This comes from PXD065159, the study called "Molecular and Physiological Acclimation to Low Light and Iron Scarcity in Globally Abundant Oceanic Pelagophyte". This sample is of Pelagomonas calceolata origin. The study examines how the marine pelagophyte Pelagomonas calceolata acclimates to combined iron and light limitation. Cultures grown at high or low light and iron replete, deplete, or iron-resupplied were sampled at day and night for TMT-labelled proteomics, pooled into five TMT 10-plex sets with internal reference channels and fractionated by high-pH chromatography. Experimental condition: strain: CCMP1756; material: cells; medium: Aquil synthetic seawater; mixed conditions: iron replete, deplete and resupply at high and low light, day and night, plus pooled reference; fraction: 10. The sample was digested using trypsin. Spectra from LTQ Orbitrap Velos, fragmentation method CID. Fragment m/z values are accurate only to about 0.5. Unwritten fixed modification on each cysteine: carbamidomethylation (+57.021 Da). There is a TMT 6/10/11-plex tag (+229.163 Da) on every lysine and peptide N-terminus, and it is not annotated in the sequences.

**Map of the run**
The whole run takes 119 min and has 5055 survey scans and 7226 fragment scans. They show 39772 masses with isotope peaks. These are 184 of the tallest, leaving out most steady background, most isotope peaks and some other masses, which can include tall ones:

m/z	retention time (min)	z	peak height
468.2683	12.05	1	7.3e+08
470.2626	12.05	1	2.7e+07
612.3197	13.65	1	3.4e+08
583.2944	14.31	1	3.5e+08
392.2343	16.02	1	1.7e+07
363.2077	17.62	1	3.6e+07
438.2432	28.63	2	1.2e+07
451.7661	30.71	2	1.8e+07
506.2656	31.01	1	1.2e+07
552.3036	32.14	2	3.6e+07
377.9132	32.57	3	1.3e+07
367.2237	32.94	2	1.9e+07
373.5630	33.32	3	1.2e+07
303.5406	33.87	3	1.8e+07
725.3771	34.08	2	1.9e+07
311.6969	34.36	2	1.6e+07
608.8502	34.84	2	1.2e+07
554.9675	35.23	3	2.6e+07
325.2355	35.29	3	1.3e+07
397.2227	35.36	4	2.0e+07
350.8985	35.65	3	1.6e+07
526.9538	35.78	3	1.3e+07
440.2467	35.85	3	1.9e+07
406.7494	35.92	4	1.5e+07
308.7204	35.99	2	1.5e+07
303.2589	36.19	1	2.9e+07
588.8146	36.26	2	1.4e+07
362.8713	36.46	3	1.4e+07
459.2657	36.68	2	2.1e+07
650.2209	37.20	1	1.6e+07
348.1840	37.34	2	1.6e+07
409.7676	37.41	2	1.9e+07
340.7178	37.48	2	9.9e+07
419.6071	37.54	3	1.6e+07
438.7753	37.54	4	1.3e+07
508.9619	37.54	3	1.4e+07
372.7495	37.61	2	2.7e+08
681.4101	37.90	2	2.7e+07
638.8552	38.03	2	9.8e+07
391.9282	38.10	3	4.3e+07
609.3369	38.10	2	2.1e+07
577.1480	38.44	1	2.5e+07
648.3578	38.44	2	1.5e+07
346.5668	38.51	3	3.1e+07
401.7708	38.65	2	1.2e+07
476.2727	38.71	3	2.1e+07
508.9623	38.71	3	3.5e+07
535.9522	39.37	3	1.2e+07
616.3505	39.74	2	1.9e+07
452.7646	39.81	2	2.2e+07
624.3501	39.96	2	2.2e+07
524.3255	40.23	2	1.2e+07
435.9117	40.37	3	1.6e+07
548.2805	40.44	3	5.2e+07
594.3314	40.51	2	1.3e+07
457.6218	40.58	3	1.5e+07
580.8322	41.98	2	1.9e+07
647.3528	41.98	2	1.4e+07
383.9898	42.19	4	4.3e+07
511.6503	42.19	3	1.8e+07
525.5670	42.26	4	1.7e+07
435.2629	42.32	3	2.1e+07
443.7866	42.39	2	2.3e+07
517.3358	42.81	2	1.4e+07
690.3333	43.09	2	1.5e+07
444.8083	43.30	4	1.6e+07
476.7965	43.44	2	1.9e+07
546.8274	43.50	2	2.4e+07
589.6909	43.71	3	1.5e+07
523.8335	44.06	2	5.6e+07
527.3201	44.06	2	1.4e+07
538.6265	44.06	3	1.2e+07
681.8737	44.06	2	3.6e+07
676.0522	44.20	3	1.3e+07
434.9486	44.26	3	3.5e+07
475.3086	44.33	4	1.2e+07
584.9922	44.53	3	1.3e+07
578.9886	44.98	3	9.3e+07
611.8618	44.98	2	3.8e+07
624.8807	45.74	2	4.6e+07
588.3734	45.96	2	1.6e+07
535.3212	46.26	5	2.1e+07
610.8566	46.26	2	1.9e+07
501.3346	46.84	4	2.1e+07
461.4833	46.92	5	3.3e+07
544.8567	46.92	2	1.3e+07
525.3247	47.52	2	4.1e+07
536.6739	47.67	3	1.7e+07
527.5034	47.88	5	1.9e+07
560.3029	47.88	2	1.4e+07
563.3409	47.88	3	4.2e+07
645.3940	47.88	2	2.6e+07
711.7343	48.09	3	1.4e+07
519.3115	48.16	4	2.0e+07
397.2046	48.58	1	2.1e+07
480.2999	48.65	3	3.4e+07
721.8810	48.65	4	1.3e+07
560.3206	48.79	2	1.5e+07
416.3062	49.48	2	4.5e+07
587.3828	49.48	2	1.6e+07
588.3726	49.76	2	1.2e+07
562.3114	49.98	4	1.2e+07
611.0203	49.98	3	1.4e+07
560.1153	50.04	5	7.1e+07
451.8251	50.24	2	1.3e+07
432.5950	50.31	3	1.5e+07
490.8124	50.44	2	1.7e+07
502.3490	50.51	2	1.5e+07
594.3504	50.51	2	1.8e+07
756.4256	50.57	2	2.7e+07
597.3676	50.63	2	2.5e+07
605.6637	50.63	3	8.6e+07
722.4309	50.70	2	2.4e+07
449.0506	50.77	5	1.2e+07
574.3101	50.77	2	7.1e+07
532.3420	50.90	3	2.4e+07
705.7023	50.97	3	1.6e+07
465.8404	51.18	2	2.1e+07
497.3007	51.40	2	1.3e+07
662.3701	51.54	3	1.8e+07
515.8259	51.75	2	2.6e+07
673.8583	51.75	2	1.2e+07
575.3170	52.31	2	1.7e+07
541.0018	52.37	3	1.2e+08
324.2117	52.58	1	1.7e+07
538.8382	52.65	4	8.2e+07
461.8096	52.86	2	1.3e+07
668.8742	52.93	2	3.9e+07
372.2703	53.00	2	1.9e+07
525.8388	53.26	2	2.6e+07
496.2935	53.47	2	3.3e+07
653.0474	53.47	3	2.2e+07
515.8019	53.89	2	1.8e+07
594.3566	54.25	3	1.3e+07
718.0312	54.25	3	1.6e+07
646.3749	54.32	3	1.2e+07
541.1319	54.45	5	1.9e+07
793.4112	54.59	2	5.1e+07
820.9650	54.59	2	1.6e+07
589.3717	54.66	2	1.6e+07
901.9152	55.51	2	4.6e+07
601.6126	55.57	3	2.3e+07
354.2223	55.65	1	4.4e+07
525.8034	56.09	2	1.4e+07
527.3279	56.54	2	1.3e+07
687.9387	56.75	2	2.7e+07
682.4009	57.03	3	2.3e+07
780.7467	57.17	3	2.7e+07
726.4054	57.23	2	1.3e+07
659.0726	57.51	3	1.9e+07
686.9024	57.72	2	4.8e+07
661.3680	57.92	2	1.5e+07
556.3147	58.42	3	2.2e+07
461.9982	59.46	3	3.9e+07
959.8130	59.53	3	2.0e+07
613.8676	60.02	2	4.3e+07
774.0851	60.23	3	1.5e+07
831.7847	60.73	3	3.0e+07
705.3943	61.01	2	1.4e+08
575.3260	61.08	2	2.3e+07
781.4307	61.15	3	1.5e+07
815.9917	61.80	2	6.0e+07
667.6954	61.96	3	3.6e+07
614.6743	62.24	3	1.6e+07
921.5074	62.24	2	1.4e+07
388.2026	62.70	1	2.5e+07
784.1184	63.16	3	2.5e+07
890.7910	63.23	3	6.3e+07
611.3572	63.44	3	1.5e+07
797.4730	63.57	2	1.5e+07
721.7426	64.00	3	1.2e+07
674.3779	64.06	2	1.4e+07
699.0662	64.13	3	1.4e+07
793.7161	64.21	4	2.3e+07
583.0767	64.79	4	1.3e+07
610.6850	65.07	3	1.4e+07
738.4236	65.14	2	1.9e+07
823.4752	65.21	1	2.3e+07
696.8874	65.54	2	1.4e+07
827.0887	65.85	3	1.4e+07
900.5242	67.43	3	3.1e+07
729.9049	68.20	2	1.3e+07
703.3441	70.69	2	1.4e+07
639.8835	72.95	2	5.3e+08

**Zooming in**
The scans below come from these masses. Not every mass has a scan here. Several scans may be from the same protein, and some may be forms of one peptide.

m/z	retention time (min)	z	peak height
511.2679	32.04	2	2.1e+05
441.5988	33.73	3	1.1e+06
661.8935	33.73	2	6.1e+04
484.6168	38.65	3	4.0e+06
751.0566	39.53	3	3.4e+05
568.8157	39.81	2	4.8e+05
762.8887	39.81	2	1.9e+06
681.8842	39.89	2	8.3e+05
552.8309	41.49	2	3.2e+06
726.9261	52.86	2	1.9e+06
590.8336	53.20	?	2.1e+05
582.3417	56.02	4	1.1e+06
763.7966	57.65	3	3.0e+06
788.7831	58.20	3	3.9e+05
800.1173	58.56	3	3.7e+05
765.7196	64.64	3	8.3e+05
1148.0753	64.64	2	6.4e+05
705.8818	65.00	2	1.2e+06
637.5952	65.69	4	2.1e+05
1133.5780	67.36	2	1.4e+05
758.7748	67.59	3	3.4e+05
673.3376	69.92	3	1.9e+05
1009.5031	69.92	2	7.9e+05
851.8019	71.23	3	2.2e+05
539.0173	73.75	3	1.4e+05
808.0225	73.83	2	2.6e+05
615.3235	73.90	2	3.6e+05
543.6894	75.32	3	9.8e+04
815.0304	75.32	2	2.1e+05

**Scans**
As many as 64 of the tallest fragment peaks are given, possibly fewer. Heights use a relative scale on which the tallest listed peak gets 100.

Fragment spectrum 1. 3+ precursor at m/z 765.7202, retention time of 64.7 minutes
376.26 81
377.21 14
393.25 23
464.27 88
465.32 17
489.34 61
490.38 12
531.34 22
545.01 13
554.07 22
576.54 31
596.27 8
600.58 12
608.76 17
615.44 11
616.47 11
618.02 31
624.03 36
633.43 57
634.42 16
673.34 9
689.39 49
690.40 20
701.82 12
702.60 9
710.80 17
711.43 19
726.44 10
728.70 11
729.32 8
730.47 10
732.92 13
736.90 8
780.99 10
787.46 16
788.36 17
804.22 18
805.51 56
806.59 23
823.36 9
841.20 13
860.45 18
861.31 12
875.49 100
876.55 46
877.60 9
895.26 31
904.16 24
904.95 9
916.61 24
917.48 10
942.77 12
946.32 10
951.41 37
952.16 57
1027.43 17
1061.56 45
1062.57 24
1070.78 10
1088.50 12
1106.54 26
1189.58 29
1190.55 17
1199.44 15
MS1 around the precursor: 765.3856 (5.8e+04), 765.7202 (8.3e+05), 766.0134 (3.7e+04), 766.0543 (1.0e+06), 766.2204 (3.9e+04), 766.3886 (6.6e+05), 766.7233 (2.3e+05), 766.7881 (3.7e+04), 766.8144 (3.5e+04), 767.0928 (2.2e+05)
Marked peaks: y1 (376.26); y2 (489.34); y3 (576.54); y4 (633.43); y6 (805.51); y9 (1106.54); y9 2+ (554.07); y10 2+ (618.02); y11 2+ (710.80); y12 2+ (804.22); y15 2+ (916.61); y16 2+ (952.16); b1 (393.25); b2 (464.27); b5 (689.39); b6 (875.49); b7 (1061.56); b8 (1189.58); b9 2+ (624.03); b14 2+ (860.45); b15 2+ (904.16); y5-H2O (730.47); y6-H2O (787.46); b11-H2O 2+ (736.90); y1 isotope (377.21); b2 isotope (465.32); y2 isotope (490.38); y4 isotope (634.42); b5 isotope (690.40); y6 isotope (806.59); b6 isotope (876.55); b7 isotope (1062.57); b8 isotope (1190.55)
Assignment: YAPGAWWQGDEGDGSLK 0.99

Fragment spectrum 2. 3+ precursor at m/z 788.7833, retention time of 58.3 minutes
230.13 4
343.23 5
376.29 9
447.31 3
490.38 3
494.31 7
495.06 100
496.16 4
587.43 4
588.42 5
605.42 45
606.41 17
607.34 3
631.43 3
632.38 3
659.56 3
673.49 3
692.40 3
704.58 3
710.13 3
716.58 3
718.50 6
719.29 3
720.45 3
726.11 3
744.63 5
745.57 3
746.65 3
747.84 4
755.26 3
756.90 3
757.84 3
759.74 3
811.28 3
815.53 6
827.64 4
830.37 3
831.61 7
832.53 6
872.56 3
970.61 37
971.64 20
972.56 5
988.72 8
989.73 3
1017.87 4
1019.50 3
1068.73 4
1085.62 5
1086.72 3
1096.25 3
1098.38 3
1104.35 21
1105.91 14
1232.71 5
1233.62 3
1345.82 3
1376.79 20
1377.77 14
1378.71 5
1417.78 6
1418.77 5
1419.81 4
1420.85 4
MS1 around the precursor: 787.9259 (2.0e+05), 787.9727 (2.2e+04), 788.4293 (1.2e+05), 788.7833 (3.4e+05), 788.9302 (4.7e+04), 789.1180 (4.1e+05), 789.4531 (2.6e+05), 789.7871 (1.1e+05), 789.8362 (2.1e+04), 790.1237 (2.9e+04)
Marked peaks: y1 (376.29); y2 (447.31); y5 (988.72); y5 2+ (495.06); y8 (1345.82); y8 2+ (673.49); y11 2+ (811.28); y15 2+ (1017.87); b4 (631.43); b6 (815.53); b7 (872.56); b11 (1376.79); y5 isotope (989.73); b11 isotope (1377.77)
Assignment: TGENIAGFELDPSKAK 0.99

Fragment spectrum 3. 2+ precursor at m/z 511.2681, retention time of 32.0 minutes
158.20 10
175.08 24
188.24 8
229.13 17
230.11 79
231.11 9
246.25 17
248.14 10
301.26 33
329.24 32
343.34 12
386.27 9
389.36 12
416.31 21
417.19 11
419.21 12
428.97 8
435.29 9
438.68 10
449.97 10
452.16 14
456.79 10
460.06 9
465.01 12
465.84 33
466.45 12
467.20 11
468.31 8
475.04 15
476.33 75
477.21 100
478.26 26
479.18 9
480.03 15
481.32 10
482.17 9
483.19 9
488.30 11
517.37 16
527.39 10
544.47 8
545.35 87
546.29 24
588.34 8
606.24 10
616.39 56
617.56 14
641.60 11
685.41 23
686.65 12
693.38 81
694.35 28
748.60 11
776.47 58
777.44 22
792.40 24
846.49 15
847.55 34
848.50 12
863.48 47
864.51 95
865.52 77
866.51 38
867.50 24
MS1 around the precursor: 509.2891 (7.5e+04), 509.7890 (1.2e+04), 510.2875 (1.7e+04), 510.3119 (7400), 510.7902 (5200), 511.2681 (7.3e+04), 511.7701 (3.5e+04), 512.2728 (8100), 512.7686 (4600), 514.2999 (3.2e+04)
Marked peaks: y1 (175.08); y2 (246.25); y4 (477.21); y5 (606.24); y6 (693.38); b1 (329.24); b2 (416.31); b3 (545.35); b4 (616.39); b5 (776.47); b6 (847.55); y2-NH3 (229.13); b3-H2O (527.39); a1 (301.26); a3 (517.37); y5-H2O or a4 (588.34); y4 isotope (478.26); b3 isotope (546.29); b4 isotope (617.56); y6 isotope (694.35); b5 isotope (777.44); b6 isotope (848.50)
Assignment: VSEACAR 0.99

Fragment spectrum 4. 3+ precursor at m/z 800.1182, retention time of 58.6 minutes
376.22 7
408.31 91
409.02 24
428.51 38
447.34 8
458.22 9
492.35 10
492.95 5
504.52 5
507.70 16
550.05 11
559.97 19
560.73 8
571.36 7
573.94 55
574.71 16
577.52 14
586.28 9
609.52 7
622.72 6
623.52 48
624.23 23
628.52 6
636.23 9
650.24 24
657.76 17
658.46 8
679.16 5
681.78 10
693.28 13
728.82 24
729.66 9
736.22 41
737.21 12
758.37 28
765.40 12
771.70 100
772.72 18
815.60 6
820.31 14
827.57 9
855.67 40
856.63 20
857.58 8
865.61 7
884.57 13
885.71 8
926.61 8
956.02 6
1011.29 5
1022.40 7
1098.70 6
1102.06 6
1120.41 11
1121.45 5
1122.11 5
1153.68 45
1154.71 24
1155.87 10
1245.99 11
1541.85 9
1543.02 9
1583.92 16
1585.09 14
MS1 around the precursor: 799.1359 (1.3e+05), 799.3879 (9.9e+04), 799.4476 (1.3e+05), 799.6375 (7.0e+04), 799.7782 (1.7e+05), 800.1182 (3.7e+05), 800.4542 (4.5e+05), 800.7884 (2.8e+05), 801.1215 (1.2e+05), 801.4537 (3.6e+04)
Marked peaks: y6 (571.36); y8 (771.70); y9 (884.57); y12 (1153.68); y12 2+ (577.52); y16 (1583.92); b3 (815.60); b3 2+ (408.31); b5 2+ (492.35); b6 2+ (573.94); b7 (1245.99); b7 2+ (623.52); b10 2+ (758.37); y8 isotope (772.72); y9 isotope (885.71); y12 isotope (1154.71); y16 isotope (1585.09)
Assignment: LKDPAYVPGDLSLGQGPGR 0.75

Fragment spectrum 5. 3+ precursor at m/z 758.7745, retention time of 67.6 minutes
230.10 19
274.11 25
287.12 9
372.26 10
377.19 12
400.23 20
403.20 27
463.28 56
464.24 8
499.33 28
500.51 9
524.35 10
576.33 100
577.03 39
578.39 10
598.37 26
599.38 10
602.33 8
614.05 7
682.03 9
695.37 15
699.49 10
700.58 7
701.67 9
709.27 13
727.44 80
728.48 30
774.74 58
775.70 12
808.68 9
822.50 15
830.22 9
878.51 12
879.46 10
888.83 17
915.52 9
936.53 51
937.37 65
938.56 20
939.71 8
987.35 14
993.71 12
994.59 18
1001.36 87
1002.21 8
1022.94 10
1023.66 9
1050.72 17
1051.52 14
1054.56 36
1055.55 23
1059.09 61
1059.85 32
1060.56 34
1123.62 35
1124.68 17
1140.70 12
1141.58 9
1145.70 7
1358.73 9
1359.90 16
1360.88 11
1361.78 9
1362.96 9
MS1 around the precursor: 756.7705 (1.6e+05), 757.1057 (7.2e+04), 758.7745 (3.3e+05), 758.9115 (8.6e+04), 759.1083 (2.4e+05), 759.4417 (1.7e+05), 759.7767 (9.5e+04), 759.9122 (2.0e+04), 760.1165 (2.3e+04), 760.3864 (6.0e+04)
Marked peaks: y2 (274.11); y3 (403.20); y7 2+ (576.33); y11 2+ (774.74); y13 2+ (888.83); y15 2+ (994.59); b1 (287.12); b2 (400.23); b3 (499.33); b4 (598.37); b5 (727.44); b9 (1123.62); b13 2+ (936.53); b14 2+ (1001.36); b15 2+ (1050.72); a2 (372.26); b3 isotope (500.51); b4 isotope (599.38); b5 isotope (728.48); b9 isotope (1124.68)
Assignment: GLVVEPLADLYKDEVR 0.99

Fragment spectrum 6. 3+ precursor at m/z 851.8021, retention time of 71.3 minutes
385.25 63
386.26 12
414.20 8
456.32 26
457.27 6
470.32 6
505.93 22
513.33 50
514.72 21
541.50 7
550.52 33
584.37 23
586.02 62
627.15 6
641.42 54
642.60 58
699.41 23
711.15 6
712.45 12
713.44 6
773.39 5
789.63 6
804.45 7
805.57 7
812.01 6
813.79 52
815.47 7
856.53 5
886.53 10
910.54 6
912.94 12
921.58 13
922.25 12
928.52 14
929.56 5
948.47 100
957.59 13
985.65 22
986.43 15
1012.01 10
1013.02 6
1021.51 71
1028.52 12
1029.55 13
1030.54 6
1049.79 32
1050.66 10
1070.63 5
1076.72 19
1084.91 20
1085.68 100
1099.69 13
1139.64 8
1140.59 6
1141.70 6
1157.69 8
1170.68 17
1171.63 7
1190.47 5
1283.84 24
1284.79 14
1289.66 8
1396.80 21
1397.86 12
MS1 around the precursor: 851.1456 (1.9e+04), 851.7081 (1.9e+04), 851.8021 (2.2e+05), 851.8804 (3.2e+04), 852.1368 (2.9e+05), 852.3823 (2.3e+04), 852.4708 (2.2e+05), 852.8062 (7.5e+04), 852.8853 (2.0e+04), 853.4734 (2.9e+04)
Marked peaks: y3 (385.25); y4 (456.32); y5 (513.33); y6 (584.37); y7 (641.42); y8 (712.45); y10 (928.52); y11 (1029.55); y12 (1157.69); b6 (856.53); b7 (957.59); b8 (1028.52); b9 (1099.69); b9 2+ (550.52); b10 (1170.68); b10 2+ (586.02); b11 (1283.84); b11 2+ (642.60); b12 (1396.80); b14 2+ (813.79); b16 2+ (921.58); b18 2+ (985.65); b19 2+ (1021.51); b20 2+ (1049.79); b21 2+ (1084.91); y10-H2O (910.54); y12-H2O (1139.64); b14-H2O 2+ (804.45); b19-H2O 2+ (1012.01); y3 isotope (386.26); y4 isotope (457.27); y8 isotope (713.44); y11 isotope (1030.54); b10 isotope (1171.63); b11 isotope (1284.79); b12 isotope (1397.86)
Assignment: AANELQTAAALLQTDTAGAGAPLR 0.99

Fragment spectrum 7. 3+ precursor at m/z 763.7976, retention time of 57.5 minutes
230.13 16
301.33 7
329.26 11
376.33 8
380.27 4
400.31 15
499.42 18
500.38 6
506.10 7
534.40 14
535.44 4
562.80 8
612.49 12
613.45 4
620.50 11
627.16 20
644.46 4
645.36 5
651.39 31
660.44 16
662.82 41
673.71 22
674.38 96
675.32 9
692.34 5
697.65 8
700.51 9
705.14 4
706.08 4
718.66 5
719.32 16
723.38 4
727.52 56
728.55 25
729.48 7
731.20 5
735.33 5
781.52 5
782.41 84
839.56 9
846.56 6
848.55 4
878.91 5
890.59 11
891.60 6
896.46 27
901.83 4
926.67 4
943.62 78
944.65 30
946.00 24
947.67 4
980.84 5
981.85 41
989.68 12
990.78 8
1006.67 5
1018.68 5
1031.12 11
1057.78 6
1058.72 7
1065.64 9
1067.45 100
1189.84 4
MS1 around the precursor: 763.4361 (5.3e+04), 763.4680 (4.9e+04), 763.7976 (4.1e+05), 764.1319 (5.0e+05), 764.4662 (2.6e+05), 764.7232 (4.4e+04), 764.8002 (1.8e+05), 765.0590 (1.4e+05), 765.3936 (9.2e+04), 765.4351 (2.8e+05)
Marked peaks: y1 (376.33); y3 (534.40); y5 2+ (380.27); y6 (846.56); y7 (943.62); y8 2+ (651.39); y9 2+ (700.51); y10 2+ (782.41); y11 2+ (839.56); y12 2+ (896.46); y13 2+ (946.00); b1 (329.26); b2 (400.31); b3 (499.42); b4 (612.49); b5 (727.52); b6 (890.59); b7 (989.68); b8 2+ (674.38); y4-H2O (644.46); y4-NH3 (645.36); a1 (301.33); b3 isotope (500.38); y3 isotope (535.44); b4 isotope (613.45); b5 isotope (728.55); b6 isotope (891.60); y7 isotope (944.65); b7 isotope (990.78)
Assignment: VAVLDYVKPSPQGTK 0.99

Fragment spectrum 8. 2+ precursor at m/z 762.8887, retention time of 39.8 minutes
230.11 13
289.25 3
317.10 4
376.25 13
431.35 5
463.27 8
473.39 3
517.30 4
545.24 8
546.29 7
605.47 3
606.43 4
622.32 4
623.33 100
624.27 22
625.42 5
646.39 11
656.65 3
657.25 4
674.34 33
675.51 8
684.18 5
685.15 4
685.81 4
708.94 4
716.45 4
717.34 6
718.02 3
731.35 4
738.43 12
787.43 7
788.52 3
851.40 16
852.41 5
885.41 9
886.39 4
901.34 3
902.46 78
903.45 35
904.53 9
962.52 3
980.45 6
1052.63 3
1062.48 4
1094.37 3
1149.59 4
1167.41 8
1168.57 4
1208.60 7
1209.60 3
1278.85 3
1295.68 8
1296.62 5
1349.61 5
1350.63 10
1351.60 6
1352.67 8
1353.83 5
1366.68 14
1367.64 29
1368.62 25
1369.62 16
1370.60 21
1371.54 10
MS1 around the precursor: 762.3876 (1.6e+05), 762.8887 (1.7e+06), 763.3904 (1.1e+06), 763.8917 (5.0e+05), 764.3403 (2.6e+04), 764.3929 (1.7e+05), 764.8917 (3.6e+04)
Marked peaks: y1 (376.25); y2 (463.27); y3 (623.33); y4 (738.43); y5 (851.40); y6 (980.45); y8 (1208.60); b1 (317.10); b2 (431.35); b3 (545.24); b4 (674.34); b5 (787.43); b6 (902.46); b7 (1062.48); b8 (1149.59); y6-H2O (962.52); b4-NH3 (657.25); b6-NH3 (885.41); a1 (289.25); a3 (517.30); a4 (646.39); y3 isotope (624.27); b4 isotope (675.51); b5 isotope (788.52); y5 isotope (852.41); b6-NH3 isotope (886.39); b6 isotope (903.45); y8 isotope (1209.60)
Assignment: SNNELDCSK 0.99

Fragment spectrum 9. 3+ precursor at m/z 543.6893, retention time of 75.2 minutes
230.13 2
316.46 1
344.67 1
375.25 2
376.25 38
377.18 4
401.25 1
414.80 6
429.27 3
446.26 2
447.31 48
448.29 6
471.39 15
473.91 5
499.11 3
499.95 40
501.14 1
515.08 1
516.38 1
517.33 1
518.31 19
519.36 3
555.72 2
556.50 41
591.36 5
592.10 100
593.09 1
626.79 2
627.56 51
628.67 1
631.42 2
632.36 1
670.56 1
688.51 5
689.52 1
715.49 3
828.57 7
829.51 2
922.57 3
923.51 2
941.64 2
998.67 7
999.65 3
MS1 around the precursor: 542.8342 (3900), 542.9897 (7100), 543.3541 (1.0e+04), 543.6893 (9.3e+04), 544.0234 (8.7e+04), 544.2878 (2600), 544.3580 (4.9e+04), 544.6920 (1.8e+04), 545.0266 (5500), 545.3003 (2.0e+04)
Marked peaks: y1 (376.25); y2 (447.31); y3 (518.31); y4 (631.42); y5 (688.51); b5 (715.49); b6 (828.57); b6 2+ (414.80); b7 (941.64); b7 2+ (471.39); b8 (998.67); b8 2+ (499.95); b9 2+ (556.50); b10 2+ (592.10); b11 2+ (627.56); y2-H2O (429.27); y1 isotope (377.18); y2 isotope (448.29); y3 isotope (519.36); y4 isotope (632.36); y5 isotope (689.52); b6 isotope (829.51); b8 isotope (999.65)
Assignment: LAMLGIIGLAAK 0.99

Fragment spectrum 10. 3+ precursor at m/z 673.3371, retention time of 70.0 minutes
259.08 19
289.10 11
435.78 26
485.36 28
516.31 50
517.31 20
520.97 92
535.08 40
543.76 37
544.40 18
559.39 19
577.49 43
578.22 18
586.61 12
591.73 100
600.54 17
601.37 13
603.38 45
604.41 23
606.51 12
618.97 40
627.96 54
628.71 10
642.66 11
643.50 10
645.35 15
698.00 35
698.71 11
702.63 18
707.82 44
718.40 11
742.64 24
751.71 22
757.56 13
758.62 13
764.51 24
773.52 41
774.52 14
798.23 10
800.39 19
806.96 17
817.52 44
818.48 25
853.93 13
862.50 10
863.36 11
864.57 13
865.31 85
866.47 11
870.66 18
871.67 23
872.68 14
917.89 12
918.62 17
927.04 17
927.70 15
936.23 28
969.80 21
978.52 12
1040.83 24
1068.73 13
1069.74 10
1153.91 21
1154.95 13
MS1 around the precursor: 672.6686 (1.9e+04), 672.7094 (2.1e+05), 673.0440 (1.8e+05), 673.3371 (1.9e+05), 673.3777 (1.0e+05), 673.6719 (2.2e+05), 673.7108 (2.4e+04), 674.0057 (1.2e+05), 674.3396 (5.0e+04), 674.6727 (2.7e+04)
Marked peaks: y4 (535.08); y5 (606.51); y7 (764.51); y8 (865.31); y9 (978.52); b3 (559.39); b5 (773.52); b6 (870.66); b7 (969.80); b8 (1040.83); b8 2+ (520.97); b9 (1153.91); b9 2+ (577.49); b10 2+ (627.96); b13 2+ (742.64); b15 2+ (871.67); b16 2+ (936.23); y6-H2O (645.35); b10-H2O 2+ (618.97); b12-H2O 2+ (698.00); b14-H2O 2+ (798.23); b5 isotope (774.52); y8 isotope (866.47); b9 isotope (1154.95)
Assignment: TDLVDPVALTTGAEEEE 0.99

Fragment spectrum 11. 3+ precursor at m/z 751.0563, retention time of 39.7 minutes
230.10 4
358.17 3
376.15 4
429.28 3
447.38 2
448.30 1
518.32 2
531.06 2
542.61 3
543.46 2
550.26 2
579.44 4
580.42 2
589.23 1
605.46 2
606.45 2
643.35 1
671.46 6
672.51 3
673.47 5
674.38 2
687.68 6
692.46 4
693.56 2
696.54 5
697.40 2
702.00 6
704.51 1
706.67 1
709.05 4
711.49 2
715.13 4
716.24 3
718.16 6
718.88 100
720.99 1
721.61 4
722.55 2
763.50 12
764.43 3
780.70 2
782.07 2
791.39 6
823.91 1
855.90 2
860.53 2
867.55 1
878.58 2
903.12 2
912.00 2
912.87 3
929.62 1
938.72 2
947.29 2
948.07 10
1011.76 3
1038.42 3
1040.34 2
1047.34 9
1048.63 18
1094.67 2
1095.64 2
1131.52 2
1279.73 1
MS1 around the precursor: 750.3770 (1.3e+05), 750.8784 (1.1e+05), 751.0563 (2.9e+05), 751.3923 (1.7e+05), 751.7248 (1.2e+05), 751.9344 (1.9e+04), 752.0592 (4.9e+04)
Marked peaks: y2 (447.38); y3 (518.32); y5 (692.46); y6 (763.50); y7 (878.58); y16 2+ (912.00); b1 (358.17); b2 (429.28); b4 (671.46); b9 2+ (579.44); b4 isotope (672.51); y5 isotope (693.56); y6 isotope (764.43)
Assignment: QALEASGRDSEDASSAAK 0.99

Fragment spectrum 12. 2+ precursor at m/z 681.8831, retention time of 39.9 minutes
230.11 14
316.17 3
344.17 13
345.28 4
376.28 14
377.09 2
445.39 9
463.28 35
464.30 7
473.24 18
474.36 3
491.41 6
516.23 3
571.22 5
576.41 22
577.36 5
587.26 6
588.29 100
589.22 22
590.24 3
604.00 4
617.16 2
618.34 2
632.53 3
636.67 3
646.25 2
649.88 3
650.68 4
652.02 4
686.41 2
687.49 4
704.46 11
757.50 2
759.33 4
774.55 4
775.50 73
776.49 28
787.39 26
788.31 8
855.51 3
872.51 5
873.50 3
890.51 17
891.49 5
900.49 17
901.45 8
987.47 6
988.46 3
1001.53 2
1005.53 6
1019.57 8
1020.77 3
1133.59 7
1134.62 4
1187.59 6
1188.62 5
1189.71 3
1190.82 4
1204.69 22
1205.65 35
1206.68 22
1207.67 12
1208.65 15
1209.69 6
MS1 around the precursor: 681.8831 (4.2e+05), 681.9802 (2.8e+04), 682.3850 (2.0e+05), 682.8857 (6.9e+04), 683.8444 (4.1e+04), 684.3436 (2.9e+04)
Marked peaks: y1 (376.28); y2 (463.28); y3 (576.41); y4 (704.46); y5 (775.50); y6 (890.51); y7 (1019.57); b1 (344.17); b2 (473.24); b3 (588.29); b5 (787.39); b6 (900.49); b7 (987.47); y4-H2O (686.41); y4-NH3 (687.49); y5-H2O (757.50); y7-H2O (1001.53); b3-NH3 (571.22); a1 (316.17); a2 or y2-H2O (445.39); y1 isotope (377.09); y2 isotope (464.30); b2 isotope (474.36); y3 isotope (577.36); b3 isotope (589.22); y5 isotope (776.49); b5 isotope (788.31); y6 isotope (891.49); b6 isotope (901.45); b7 isotope (988.46)
Assignment: NEDAQISK 0.99

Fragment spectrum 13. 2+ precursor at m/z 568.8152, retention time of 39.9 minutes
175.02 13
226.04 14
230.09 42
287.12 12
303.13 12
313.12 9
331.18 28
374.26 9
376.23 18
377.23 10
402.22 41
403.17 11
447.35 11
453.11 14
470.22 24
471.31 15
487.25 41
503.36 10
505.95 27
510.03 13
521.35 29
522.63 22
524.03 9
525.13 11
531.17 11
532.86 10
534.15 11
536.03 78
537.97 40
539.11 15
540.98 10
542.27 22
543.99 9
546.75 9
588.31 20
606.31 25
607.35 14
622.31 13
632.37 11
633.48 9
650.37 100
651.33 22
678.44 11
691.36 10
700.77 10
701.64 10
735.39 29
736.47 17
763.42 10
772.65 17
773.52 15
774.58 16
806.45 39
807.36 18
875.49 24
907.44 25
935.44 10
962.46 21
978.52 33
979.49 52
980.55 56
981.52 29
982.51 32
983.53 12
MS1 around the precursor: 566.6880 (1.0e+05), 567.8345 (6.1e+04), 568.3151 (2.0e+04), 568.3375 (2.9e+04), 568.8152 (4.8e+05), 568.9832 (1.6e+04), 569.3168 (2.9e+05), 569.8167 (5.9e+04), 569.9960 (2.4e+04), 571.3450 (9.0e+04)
Marked peaks: y1 (175.02); y4 (487.25); y5 (588.31); y6 (735.39); y7 (806.45); b1 (331.18); b2 (402.22); b4 (650.37); b6 (875.49); b7 (962.46); y4-NH3 (470.22); b4-H2O (632.37); a1 (303.13); a2 (374.26); a3 (521.35); b2 isotope (403.17); b4 isotope (651.33); y6 isotope (736.47); y7 isotope (807.36)
Assignment: TAFTPQSR 0.95

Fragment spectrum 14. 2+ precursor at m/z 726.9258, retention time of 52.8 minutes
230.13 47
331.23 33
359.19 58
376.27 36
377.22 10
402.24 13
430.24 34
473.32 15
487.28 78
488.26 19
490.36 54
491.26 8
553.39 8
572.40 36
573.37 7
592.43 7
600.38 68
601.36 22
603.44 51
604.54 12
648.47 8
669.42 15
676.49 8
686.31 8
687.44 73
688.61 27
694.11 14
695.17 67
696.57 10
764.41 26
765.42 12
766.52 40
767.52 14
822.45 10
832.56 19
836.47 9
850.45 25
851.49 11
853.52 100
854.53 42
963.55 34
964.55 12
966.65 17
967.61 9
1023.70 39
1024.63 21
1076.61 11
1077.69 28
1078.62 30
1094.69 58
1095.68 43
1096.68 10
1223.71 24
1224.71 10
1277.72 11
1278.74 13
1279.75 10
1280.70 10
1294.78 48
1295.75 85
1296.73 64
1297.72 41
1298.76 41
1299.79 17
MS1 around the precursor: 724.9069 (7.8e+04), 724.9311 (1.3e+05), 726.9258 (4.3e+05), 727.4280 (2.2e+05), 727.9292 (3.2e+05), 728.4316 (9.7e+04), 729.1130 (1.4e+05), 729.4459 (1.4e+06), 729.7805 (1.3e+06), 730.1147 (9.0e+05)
Marked peaks: y1 (376.27); y2 (490.36); y3 (603.44); y4 (766.52); y5 (853.52); y6 (966.65); y7 (1023.70); y8 (1094.69); b1 (359.19); b2 (430.24); b3 (487.28); b4 (600.38); b5 (687.44); b6 (850.45); b7 (963.55); b8 (1077.69); y2-NH3 (473.32); y5-NH3 (836.47); y8-H2O (1076.61); b5-H2O (669.42); b6-H2O (832.56); a1 (331.23); a2 (402.24); a6 (822.45); y1 isotope (377.22); b3 isotope (488.26); y2 isotope (491.26); b4 isotope (601.36); y3 isotope (604.54); b5 isotope (688.61); y4 isotope (767.52); b6 isotope (851.49); y5 isotope (854.53); b7 isotope (964.55); y6 isotope (967.61); y7 isotope (1024.63); y8 isotope (1095.68)
Assignment: EAGISYLNK 0.99

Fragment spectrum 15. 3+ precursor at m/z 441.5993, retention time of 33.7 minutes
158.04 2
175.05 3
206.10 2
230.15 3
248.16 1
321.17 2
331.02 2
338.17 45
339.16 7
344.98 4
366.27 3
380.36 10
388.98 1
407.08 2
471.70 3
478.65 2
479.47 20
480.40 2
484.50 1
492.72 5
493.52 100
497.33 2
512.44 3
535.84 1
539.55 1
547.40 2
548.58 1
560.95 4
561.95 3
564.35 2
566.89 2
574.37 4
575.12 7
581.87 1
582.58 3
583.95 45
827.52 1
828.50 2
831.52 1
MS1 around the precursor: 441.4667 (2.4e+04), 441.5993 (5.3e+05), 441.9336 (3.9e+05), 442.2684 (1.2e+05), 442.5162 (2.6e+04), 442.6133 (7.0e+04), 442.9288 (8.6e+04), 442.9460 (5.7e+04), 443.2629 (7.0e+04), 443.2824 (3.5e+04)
Marked peaks: y1 (175.05); y2 (338.17); b1 (331.02); b2 2+ (344.98); b3 2+ (380.36); b5 2+ (493.52); b6 2+ (575.12); y2-NH3 (321.17)
Assignment: TKAPEYR 0.95

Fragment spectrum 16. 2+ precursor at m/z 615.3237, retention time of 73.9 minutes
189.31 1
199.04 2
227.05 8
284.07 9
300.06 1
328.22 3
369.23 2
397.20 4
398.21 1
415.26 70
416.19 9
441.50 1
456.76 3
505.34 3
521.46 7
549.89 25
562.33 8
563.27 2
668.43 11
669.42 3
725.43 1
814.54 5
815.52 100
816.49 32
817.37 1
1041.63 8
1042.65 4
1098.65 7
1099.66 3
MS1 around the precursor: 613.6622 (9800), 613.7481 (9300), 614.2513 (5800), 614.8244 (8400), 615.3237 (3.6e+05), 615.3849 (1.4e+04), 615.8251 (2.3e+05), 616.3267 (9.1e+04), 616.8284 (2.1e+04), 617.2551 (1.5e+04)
Marked peaks: y4 (415.26); y5 (562.33); y6 (725.43); b3 (505.34); b4 (668.43); b5 (815.52); b7 (1041.63); b8 (1098.65); y4-H2O (397.20); y4-H2O isotope (398.21); y4 isotope (416.19); y5 isotope (563.27); b4 isotope (669.42); b5 isotope (816.49); b7 isotope (1042.65); b8 isotope (1099.66)
Assignment: AGFYFPEGI 0.99

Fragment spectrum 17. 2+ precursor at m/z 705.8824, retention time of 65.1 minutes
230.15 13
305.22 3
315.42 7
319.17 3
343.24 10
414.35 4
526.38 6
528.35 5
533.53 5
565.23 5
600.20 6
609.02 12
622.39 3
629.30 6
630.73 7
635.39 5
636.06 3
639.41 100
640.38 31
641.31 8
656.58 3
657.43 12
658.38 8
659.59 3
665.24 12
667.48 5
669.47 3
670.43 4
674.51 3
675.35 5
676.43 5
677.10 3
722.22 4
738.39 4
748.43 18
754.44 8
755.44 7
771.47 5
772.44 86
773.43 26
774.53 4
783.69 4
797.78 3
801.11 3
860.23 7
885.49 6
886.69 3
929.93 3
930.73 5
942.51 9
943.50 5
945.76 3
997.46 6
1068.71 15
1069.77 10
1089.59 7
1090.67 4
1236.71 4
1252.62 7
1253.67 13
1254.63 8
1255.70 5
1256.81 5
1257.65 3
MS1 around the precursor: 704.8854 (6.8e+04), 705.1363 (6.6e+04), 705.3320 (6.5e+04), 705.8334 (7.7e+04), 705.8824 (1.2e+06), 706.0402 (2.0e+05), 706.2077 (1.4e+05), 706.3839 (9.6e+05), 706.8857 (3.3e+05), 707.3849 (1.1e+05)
Marked peaks: y4 (526.38); y5 (639.41); y6 (754.44); y8 (997.46); y9 (1068.71); b1 (343.24); b2 (414.35); b3 (528.35); b4 (657.43); b5 (772.44); b6 (885.49); b7 (942.51); b8 (1089.59); b9 (1236.71); y2-NH3 (305.22); y5-NH3 (622.39); a1 (315.42); y5 isotope (640.38); b5 isotope (773.43); b6 isotope (886.69); b7 isotope (943.50); y9 isotope (1069.77); b8 isotope (1090.67)
Assignment: IANEDLGFFR 0.99

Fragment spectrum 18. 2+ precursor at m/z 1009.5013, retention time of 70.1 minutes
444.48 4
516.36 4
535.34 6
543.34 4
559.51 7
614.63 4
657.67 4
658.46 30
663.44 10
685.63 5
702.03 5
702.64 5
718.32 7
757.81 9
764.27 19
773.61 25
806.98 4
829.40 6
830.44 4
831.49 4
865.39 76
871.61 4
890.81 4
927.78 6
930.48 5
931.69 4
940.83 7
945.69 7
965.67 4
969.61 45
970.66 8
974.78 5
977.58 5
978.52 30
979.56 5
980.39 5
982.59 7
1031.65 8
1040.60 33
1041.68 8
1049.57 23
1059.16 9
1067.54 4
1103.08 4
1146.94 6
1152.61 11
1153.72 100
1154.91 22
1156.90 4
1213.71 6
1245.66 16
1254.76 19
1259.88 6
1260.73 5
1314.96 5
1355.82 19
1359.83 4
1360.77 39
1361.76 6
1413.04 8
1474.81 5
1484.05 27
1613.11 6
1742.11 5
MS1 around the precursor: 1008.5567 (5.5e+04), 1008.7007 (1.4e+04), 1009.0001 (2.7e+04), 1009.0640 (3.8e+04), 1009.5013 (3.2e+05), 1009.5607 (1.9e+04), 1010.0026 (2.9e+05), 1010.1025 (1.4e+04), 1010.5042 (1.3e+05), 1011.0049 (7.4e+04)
Same neutral mass as scan 10, in a different charge state and at about the same time. Shared peaks include that scan's b5, b7, b8, b9, y4, y7, y8 and y9.
Marked peaks: y4 (535.34); y6 (663.44); y7 (764.27); y8 (865.39); y9 (978.52); y10 (1049.57); y12 (1245.66); y13 (1360.77); b3 (559.51); b4 (658.46); b5 (773.61); b7 (969.61); b8 (1040.60); b9 (1153.72); b10 (1254.76); b11 (1355.82); b12 (1413.04); b13 (1484.05); b15 (1742.11); b7 isotope (970.66); y9 isotope (979.56); b8 isotope (1041.68); b9 isotope (1154.91); y13 isotope (1361.76)
Assignment: TDLVDPVALTTGAEEEE 0.99

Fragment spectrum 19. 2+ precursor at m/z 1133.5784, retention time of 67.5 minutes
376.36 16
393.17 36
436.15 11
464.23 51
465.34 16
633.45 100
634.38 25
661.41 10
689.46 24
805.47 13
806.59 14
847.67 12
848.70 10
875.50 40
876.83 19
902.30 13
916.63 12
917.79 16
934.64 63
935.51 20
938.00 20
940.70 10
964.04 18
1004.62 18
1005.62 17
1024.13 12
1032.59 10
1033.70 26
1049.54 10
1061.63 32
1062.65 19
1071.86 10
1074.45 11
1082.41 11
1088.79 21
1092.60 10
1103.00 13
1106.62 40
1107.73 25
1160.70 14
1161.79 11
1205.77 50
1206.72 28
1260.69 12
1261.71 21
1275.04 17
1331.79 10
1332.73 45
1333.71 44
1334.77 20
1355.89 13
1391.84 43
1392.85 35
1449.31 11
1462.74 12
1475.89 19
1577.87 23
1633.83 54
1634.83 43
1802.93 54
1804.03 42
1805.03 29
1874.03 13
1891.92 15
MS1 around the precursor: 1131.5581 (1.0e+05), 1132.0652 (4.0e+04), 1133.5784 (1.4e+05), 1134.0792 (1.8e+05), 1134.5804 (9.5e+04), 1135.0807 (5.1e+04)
Marked peaks: y1 (376.36); y4 (633.45); y6 (805.47); y7 (934.64); y8 (1049.54); y9 (1106.62); y10 (1205.77); y11 (1391.84); y12 (1577.87); y15 (1802.93); y15 2+ (902.30); y16 (1874.03); b1 (393.17); b2 (464.23); b5 (689.46); b6 (875.50); b7 (1061.63); b8 (1160.70); b10 (1332.73); b13 (1633.83); y7-H2O (916.63); y8-NH3 (1032.59); a5 (661.41); a7 (1033.70); b2 isotope (465.34); y4 isotope (634.38); y7 isotope (935.51); b7 isotope (1062.65); y9 isotope (1107.73); b8 isotope (1161.79); y10 isotope (1206.72); b10 isotope (1333.71); y11 isotope (1392.85); b13 isotope (1634.83); y15 isotope (1804.03)
Assignment: YAPGAWWVGDEGDGSLK 0.99

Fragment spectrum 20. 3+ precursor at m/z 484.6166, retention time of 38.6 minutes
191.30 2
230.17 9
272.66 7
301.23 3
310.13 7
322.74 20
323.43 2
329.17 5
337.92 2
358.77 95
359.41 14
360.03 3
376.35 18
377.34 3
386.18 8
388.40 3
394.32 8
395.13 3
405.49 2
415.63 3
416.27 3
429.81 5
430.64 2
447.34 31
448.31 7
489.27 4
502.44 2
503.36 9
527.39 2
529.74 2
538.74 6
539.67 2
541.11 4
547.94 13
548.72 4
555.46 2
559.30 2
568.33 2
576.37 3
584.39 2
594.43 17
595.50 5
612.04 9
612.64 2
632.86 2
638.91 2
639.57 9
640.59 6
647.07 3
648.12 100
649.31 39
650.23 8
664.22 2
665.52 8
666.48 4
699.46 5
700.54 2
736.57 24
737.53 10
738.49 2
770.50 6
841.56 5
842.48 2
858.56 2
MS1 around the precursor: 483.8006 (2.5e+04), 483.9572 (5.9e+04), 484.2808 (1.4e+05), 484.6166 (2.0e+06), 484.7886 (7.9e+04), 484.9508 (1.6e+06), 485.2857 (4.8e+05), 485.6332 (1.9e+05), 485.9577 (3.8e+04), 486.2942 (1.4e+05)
Marked peaks: y1 (376.35); y2 (447.34); y3 (594.43); y4 (665.52); y5 (736.57); b2 (388.40); b5 2+ (358.77); b6 2+ (394.32); b7 (858.56); b7 2+ (429.81); b8 2+ (503.36); b4-NH3 (584.39); b5-NH3 (699.46); b6-NH3 (770.50); y1 isotope (377.34); y2 isotope (448.31); y3 isotope (595.50); y4 isotope (666.48); b5-NH3 isotope (700.54); y5 isotope (737.53)
Assignment: SARGDAAFAK 0.99

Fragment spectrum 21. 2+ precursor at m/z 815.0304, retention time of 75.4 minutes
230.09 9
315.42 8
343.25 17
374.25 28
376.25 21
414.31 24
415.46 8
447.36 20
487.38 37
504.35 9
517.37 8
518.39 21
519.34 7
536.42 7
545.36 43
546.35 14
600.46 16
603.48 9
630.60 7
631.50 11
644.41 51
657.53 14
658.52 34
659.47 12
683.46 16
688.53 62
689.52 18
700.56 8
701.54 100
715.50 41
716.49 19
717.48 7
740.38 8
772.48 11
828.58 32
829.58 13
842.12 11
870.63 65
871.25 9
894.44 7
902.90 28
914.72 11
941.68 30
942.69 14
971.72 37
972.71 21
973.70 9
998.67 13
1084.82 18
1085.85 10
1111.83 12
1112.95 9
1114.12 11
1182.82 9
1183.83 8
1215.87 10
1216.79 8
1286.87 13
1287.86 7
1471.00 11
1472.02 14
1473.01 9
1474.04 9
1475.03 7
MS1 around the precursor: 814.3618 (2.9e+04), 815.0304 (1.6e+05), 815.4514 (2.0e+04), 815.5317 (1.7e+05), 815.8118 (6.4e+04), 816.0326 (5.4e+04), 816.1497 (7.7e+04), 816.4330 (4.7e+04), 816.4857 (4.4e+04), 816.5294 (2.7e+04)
The same neutral mass as scan 9, in a different charge state and at about the same time. Recurring here: scan 9's b6, b7, b8, y1, y2, y3, y4 and y5.
Marked peaks: y1 (376.25); y2 (447.36); y3 (518.39); y4 (631.50); y5 (688.53); y7 (914.72); y8 (971.72); y9 (1084.82); y10 (1215.87); y11 (1286.87); b1 (343.25); b2 (414.31); b3 (545.36); b4 (658.52); b5 (715.50); b6 (828.58); b7 (941.68); b8 (998.67); b9 (1111.83); b10 (1182.82); a1 (315.42); a3 (517.37); a4 (630.60); b2 isotope (415.46); y3 isotope (519.34); b3 isotope (546.35); b4 isotope (659.47); y5 isotope (689.52); b5 isotope (716.49); b6 isotope (829.58); b7 isotope (942.69); y8 isotope (972.71); y9 isotope (1085.85); b9 isotope (1112.95); b10 isotope (1183.83); y10 isotope (1216.79); y11 isotope (1287.86)
Assignment: LAMLGIIGLAAK 0.99

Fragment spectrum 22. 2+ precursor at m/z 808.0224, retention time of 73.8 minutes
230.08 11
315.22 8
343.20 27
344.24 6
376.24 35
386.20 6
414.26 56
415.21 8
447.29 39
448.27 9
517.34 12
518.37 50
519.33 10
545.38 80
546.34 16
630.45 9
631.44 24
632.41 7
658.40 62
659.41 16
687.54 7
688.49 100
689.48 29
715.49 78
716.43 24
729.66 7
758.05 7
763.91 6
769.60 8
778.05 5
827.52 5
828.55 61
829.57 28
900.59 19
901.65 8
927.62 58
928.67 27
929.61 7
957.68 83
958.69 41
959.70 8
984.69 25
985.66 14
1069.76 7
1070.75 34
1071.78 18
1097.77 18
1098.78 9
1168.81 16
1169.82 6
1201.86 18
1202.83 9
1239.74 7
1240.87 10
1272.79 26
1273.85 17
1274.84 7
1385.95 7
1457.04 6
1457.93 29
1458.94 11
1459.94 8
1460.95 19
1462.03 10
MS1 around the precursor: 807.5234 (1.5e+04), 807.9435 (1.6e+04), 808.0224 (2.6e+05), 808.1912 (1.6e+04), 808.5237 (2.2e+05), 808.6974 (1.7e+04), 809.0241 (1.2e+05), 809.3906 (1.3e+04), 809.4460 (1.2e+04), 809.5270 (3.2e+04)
Marked peaks: y1 (376.24); y2 (447.29); y3 (518.37); y4 (631.44); y5 (688.49); y7 (900.59); y8 (957.68); y9 (1070.75); y10 (1201.86); y11 (1272.79); b1 (343.20); b2 (414.26); b3 (545.38); b4 (658.40); b5 (715.49); b6 (828.55); b7 (927.62); b8 (984.69); b9 (1097.77); b10 (1168.81); b11 (1239.74); a1 (315.22); a2 (386.20); a3 (517.34); a4 (630.45); a5 (687.54); a9 (1069.76); b2 isotope (415.21); y2 isotope (448.27); y3 isotope (519.33); b3 isotope (546.34); y4 isotope (632.41); b4 isotope (659.41); y5 isotope (689.48); b5 isotope (716.43); b6 isotope (829.57); y7 isotope (901.65); b7 isotope (928.67); y8 isotope (958.69); b8 isotope (985.66); y9 isotope (1071.78); b9 isotope (1098.78); b10 isotope (1169.82); y10 isotope (1202.83); y11 isotope (1273.85)
Assignment: LAMLGIVGLAAK 0.99

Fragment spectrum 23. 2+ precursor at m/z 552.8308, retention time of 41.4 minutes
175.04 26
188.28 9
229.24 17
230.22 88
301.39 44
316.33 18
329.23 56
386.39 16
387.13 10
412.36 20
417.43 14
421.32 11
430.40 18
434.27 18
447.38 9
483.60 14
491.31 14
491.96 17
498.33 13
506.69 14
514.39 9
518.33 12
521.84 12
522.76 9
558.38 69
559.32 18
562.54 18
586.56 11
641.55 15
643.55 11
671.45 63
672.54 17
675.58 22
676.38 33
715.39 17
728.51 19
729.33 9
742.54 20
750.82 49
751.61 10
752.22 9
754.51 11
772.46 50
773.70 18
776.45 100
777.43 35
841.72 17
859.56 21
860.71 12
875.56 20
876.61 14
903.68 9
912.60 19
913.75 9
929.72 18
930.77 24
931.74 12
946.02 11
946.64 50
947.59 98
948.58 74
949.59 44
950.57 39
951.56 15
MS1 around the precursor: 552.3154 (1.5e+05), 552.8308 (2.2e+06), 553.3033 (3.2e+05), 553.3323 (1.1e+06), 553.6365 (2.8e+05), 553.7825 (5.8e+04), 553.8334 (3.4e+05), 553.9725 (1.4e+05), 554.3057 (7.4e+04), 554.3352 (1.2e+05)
Marked peaks: y1 (175.04); y4 (434.27); y7 (776.45); b1 (329.23); b2 (430.40); b3 (558.38); b4 (671.45); b5 (772.46); b6 (859.56); b2-H2O (412.36); b5-H2O (754.51); b7-H2O (912.60); a1 (301.39); b3 isotope (559.32); b4 isotope (672.54); y7 isotope (777.43); b6 isotope (860.71); b7-H2O isotope (913.75)
Assignment: VTQITSAR 0.99

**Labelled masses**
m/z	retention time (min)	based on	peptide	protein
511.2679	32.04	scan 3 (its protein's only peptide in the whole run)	VSEACAR	Hemerythrin-like domain-containing protein (A0A7S4E648) (rests on one peptide)
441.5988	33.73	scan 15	TKAPEYR	Uncharacterized protein (A0A7S4EEB1)
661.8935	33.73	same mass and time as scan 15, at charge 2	TKAPEYR	Uncharacterized protein (A0A7S4EEB1)
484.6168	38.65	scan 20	SARGDAAFAK	Thioredoxin reductase (A0A8J2SGI3)
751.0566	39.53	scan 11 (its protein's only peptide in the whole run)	QALEASGRDSEDASSAAK	Uncharacterized protein (A0A7S4EC01) (rests on one peptide)
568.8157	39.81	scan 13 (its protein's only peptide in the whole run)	TAFTPQSR	Uncharacterized protein (A0A8J2SLP5) (rests on one peptide)
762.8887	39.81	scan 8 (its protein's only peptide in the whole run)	SNNELDCSK	RmlD-like substrate binding domain-containing protein (A0A7S3ZMC1) (rests on one peptide)
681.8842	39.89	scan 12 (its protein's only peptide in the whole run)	NEDAQISK	RCC1-like domain-containing protein (A0A8J2SU44) (rests on one peptide)
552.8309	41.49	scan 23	VTQITSAR	Thioredoxin reductase (A0A8J2SGI3)
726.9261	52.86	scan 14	EAGISYLNK	Thioredoxin reductase (A0A8J2SGI3)
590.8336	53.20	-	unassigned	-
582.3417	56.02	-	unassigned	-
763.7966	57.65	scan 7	VAVLDYVKPSPQGTK	Thioredoxin reductase (A0A8J2SGI3)
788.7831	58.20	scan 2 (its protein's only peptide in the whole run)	TGENIAGFELDPSKAK	6-phosphogluconate dehydrogenase, decarboxylating (A0A7S4A740) (rests on one peptide)
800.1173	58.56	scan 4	LKDPAYVPGDLSLGQGPGR (uncertain)	Plastid light harvesting protein (A0A6S8TQ14), if the peptide is right
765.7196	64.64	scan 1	YAPGAWWQGDEGDGSLK	Plastid light harvesting protein (A0A6S8TQ14)
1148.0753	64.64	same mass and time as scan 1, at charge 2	YAPGAWWQGDEGDGSLK	Plastid light harvesting protein (A0A6S8TQ14)
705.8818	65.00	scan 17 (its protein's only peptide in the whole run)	IANEDLGFFR	proline--tRNA ligase (A0A8J2SB38) (rests on one peptide)
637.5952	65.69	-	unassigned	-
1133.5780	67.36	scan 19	YAPGAWWVGDEGDGSLK	a variant or close relative of Plastid light harvesting protein (A0A6S8TQ14)
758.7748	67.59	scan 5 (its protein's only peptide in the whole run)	GLVVEPLADLYKDEVR	GMP synthase (glutamine-hydrolyzing) (A0A8J2S838) (rests on one peptide)
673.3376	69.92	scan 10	TDLVDPVALTTGAEEEE	Uncharacterized protein (A0A7S4EEB1)
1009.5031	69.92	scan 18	TDLVDPVALTTGAEEEE	Uncharacterized protein (A0A7S4EEB1)
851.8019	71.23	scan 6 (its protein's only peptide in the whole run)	AANELQTAAALLQTDTAGAGAPLR	Cyclin-D1-binding protein 1-like N-terminal domain-containing protein (A0A8J2SES4) (rests on one peptide)
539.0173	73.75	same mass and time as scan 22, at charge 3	LAMLGIVGLAAK	a variant or close relative of Plastid light harvesting protein (A0A6S8TQ14)
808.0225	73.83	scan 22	LAMLGIVGLAAK	a variant or close relative of Plastid light harvesting protein (A0A6S8TQ14)
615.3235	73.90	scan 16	AGFYFPEGI	Plastid light harvesting protein (A0A6S8TQ14)
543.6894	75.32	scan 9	LAMLGIIGLAAK	Plastid light harvesting protein (A0A6S8TQ14)
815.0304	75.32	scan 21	LAMLGIIGLAAK	Plastid light harvesting protein (A0A6S8TQ14)

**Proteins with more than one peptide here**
- Scans 1, 9, 16, 19, 21 and 22: 5 peptides of Plastid light harvesting protein (PCAL00307_LOCUS8122, A0A6S8TQ14) or of its close relatives. Scan 4 may belong here too.
- Scans 7, 14, 20 and 23: 4 peptides of Thioredoxin reductase (PECAL_2P02730, A0A8J2SGI3). These scans cover residues 152-166, 236-244, 263-270 and 524-533 of its 606 residues.
- Scans 10, 15 and 18: 2 peptides of Uncharacterized protein (PCAL00307_LOCUS22436, A0A7S4EEB1). These scans cover residues 48-54 and 116-132 of its 132 residues.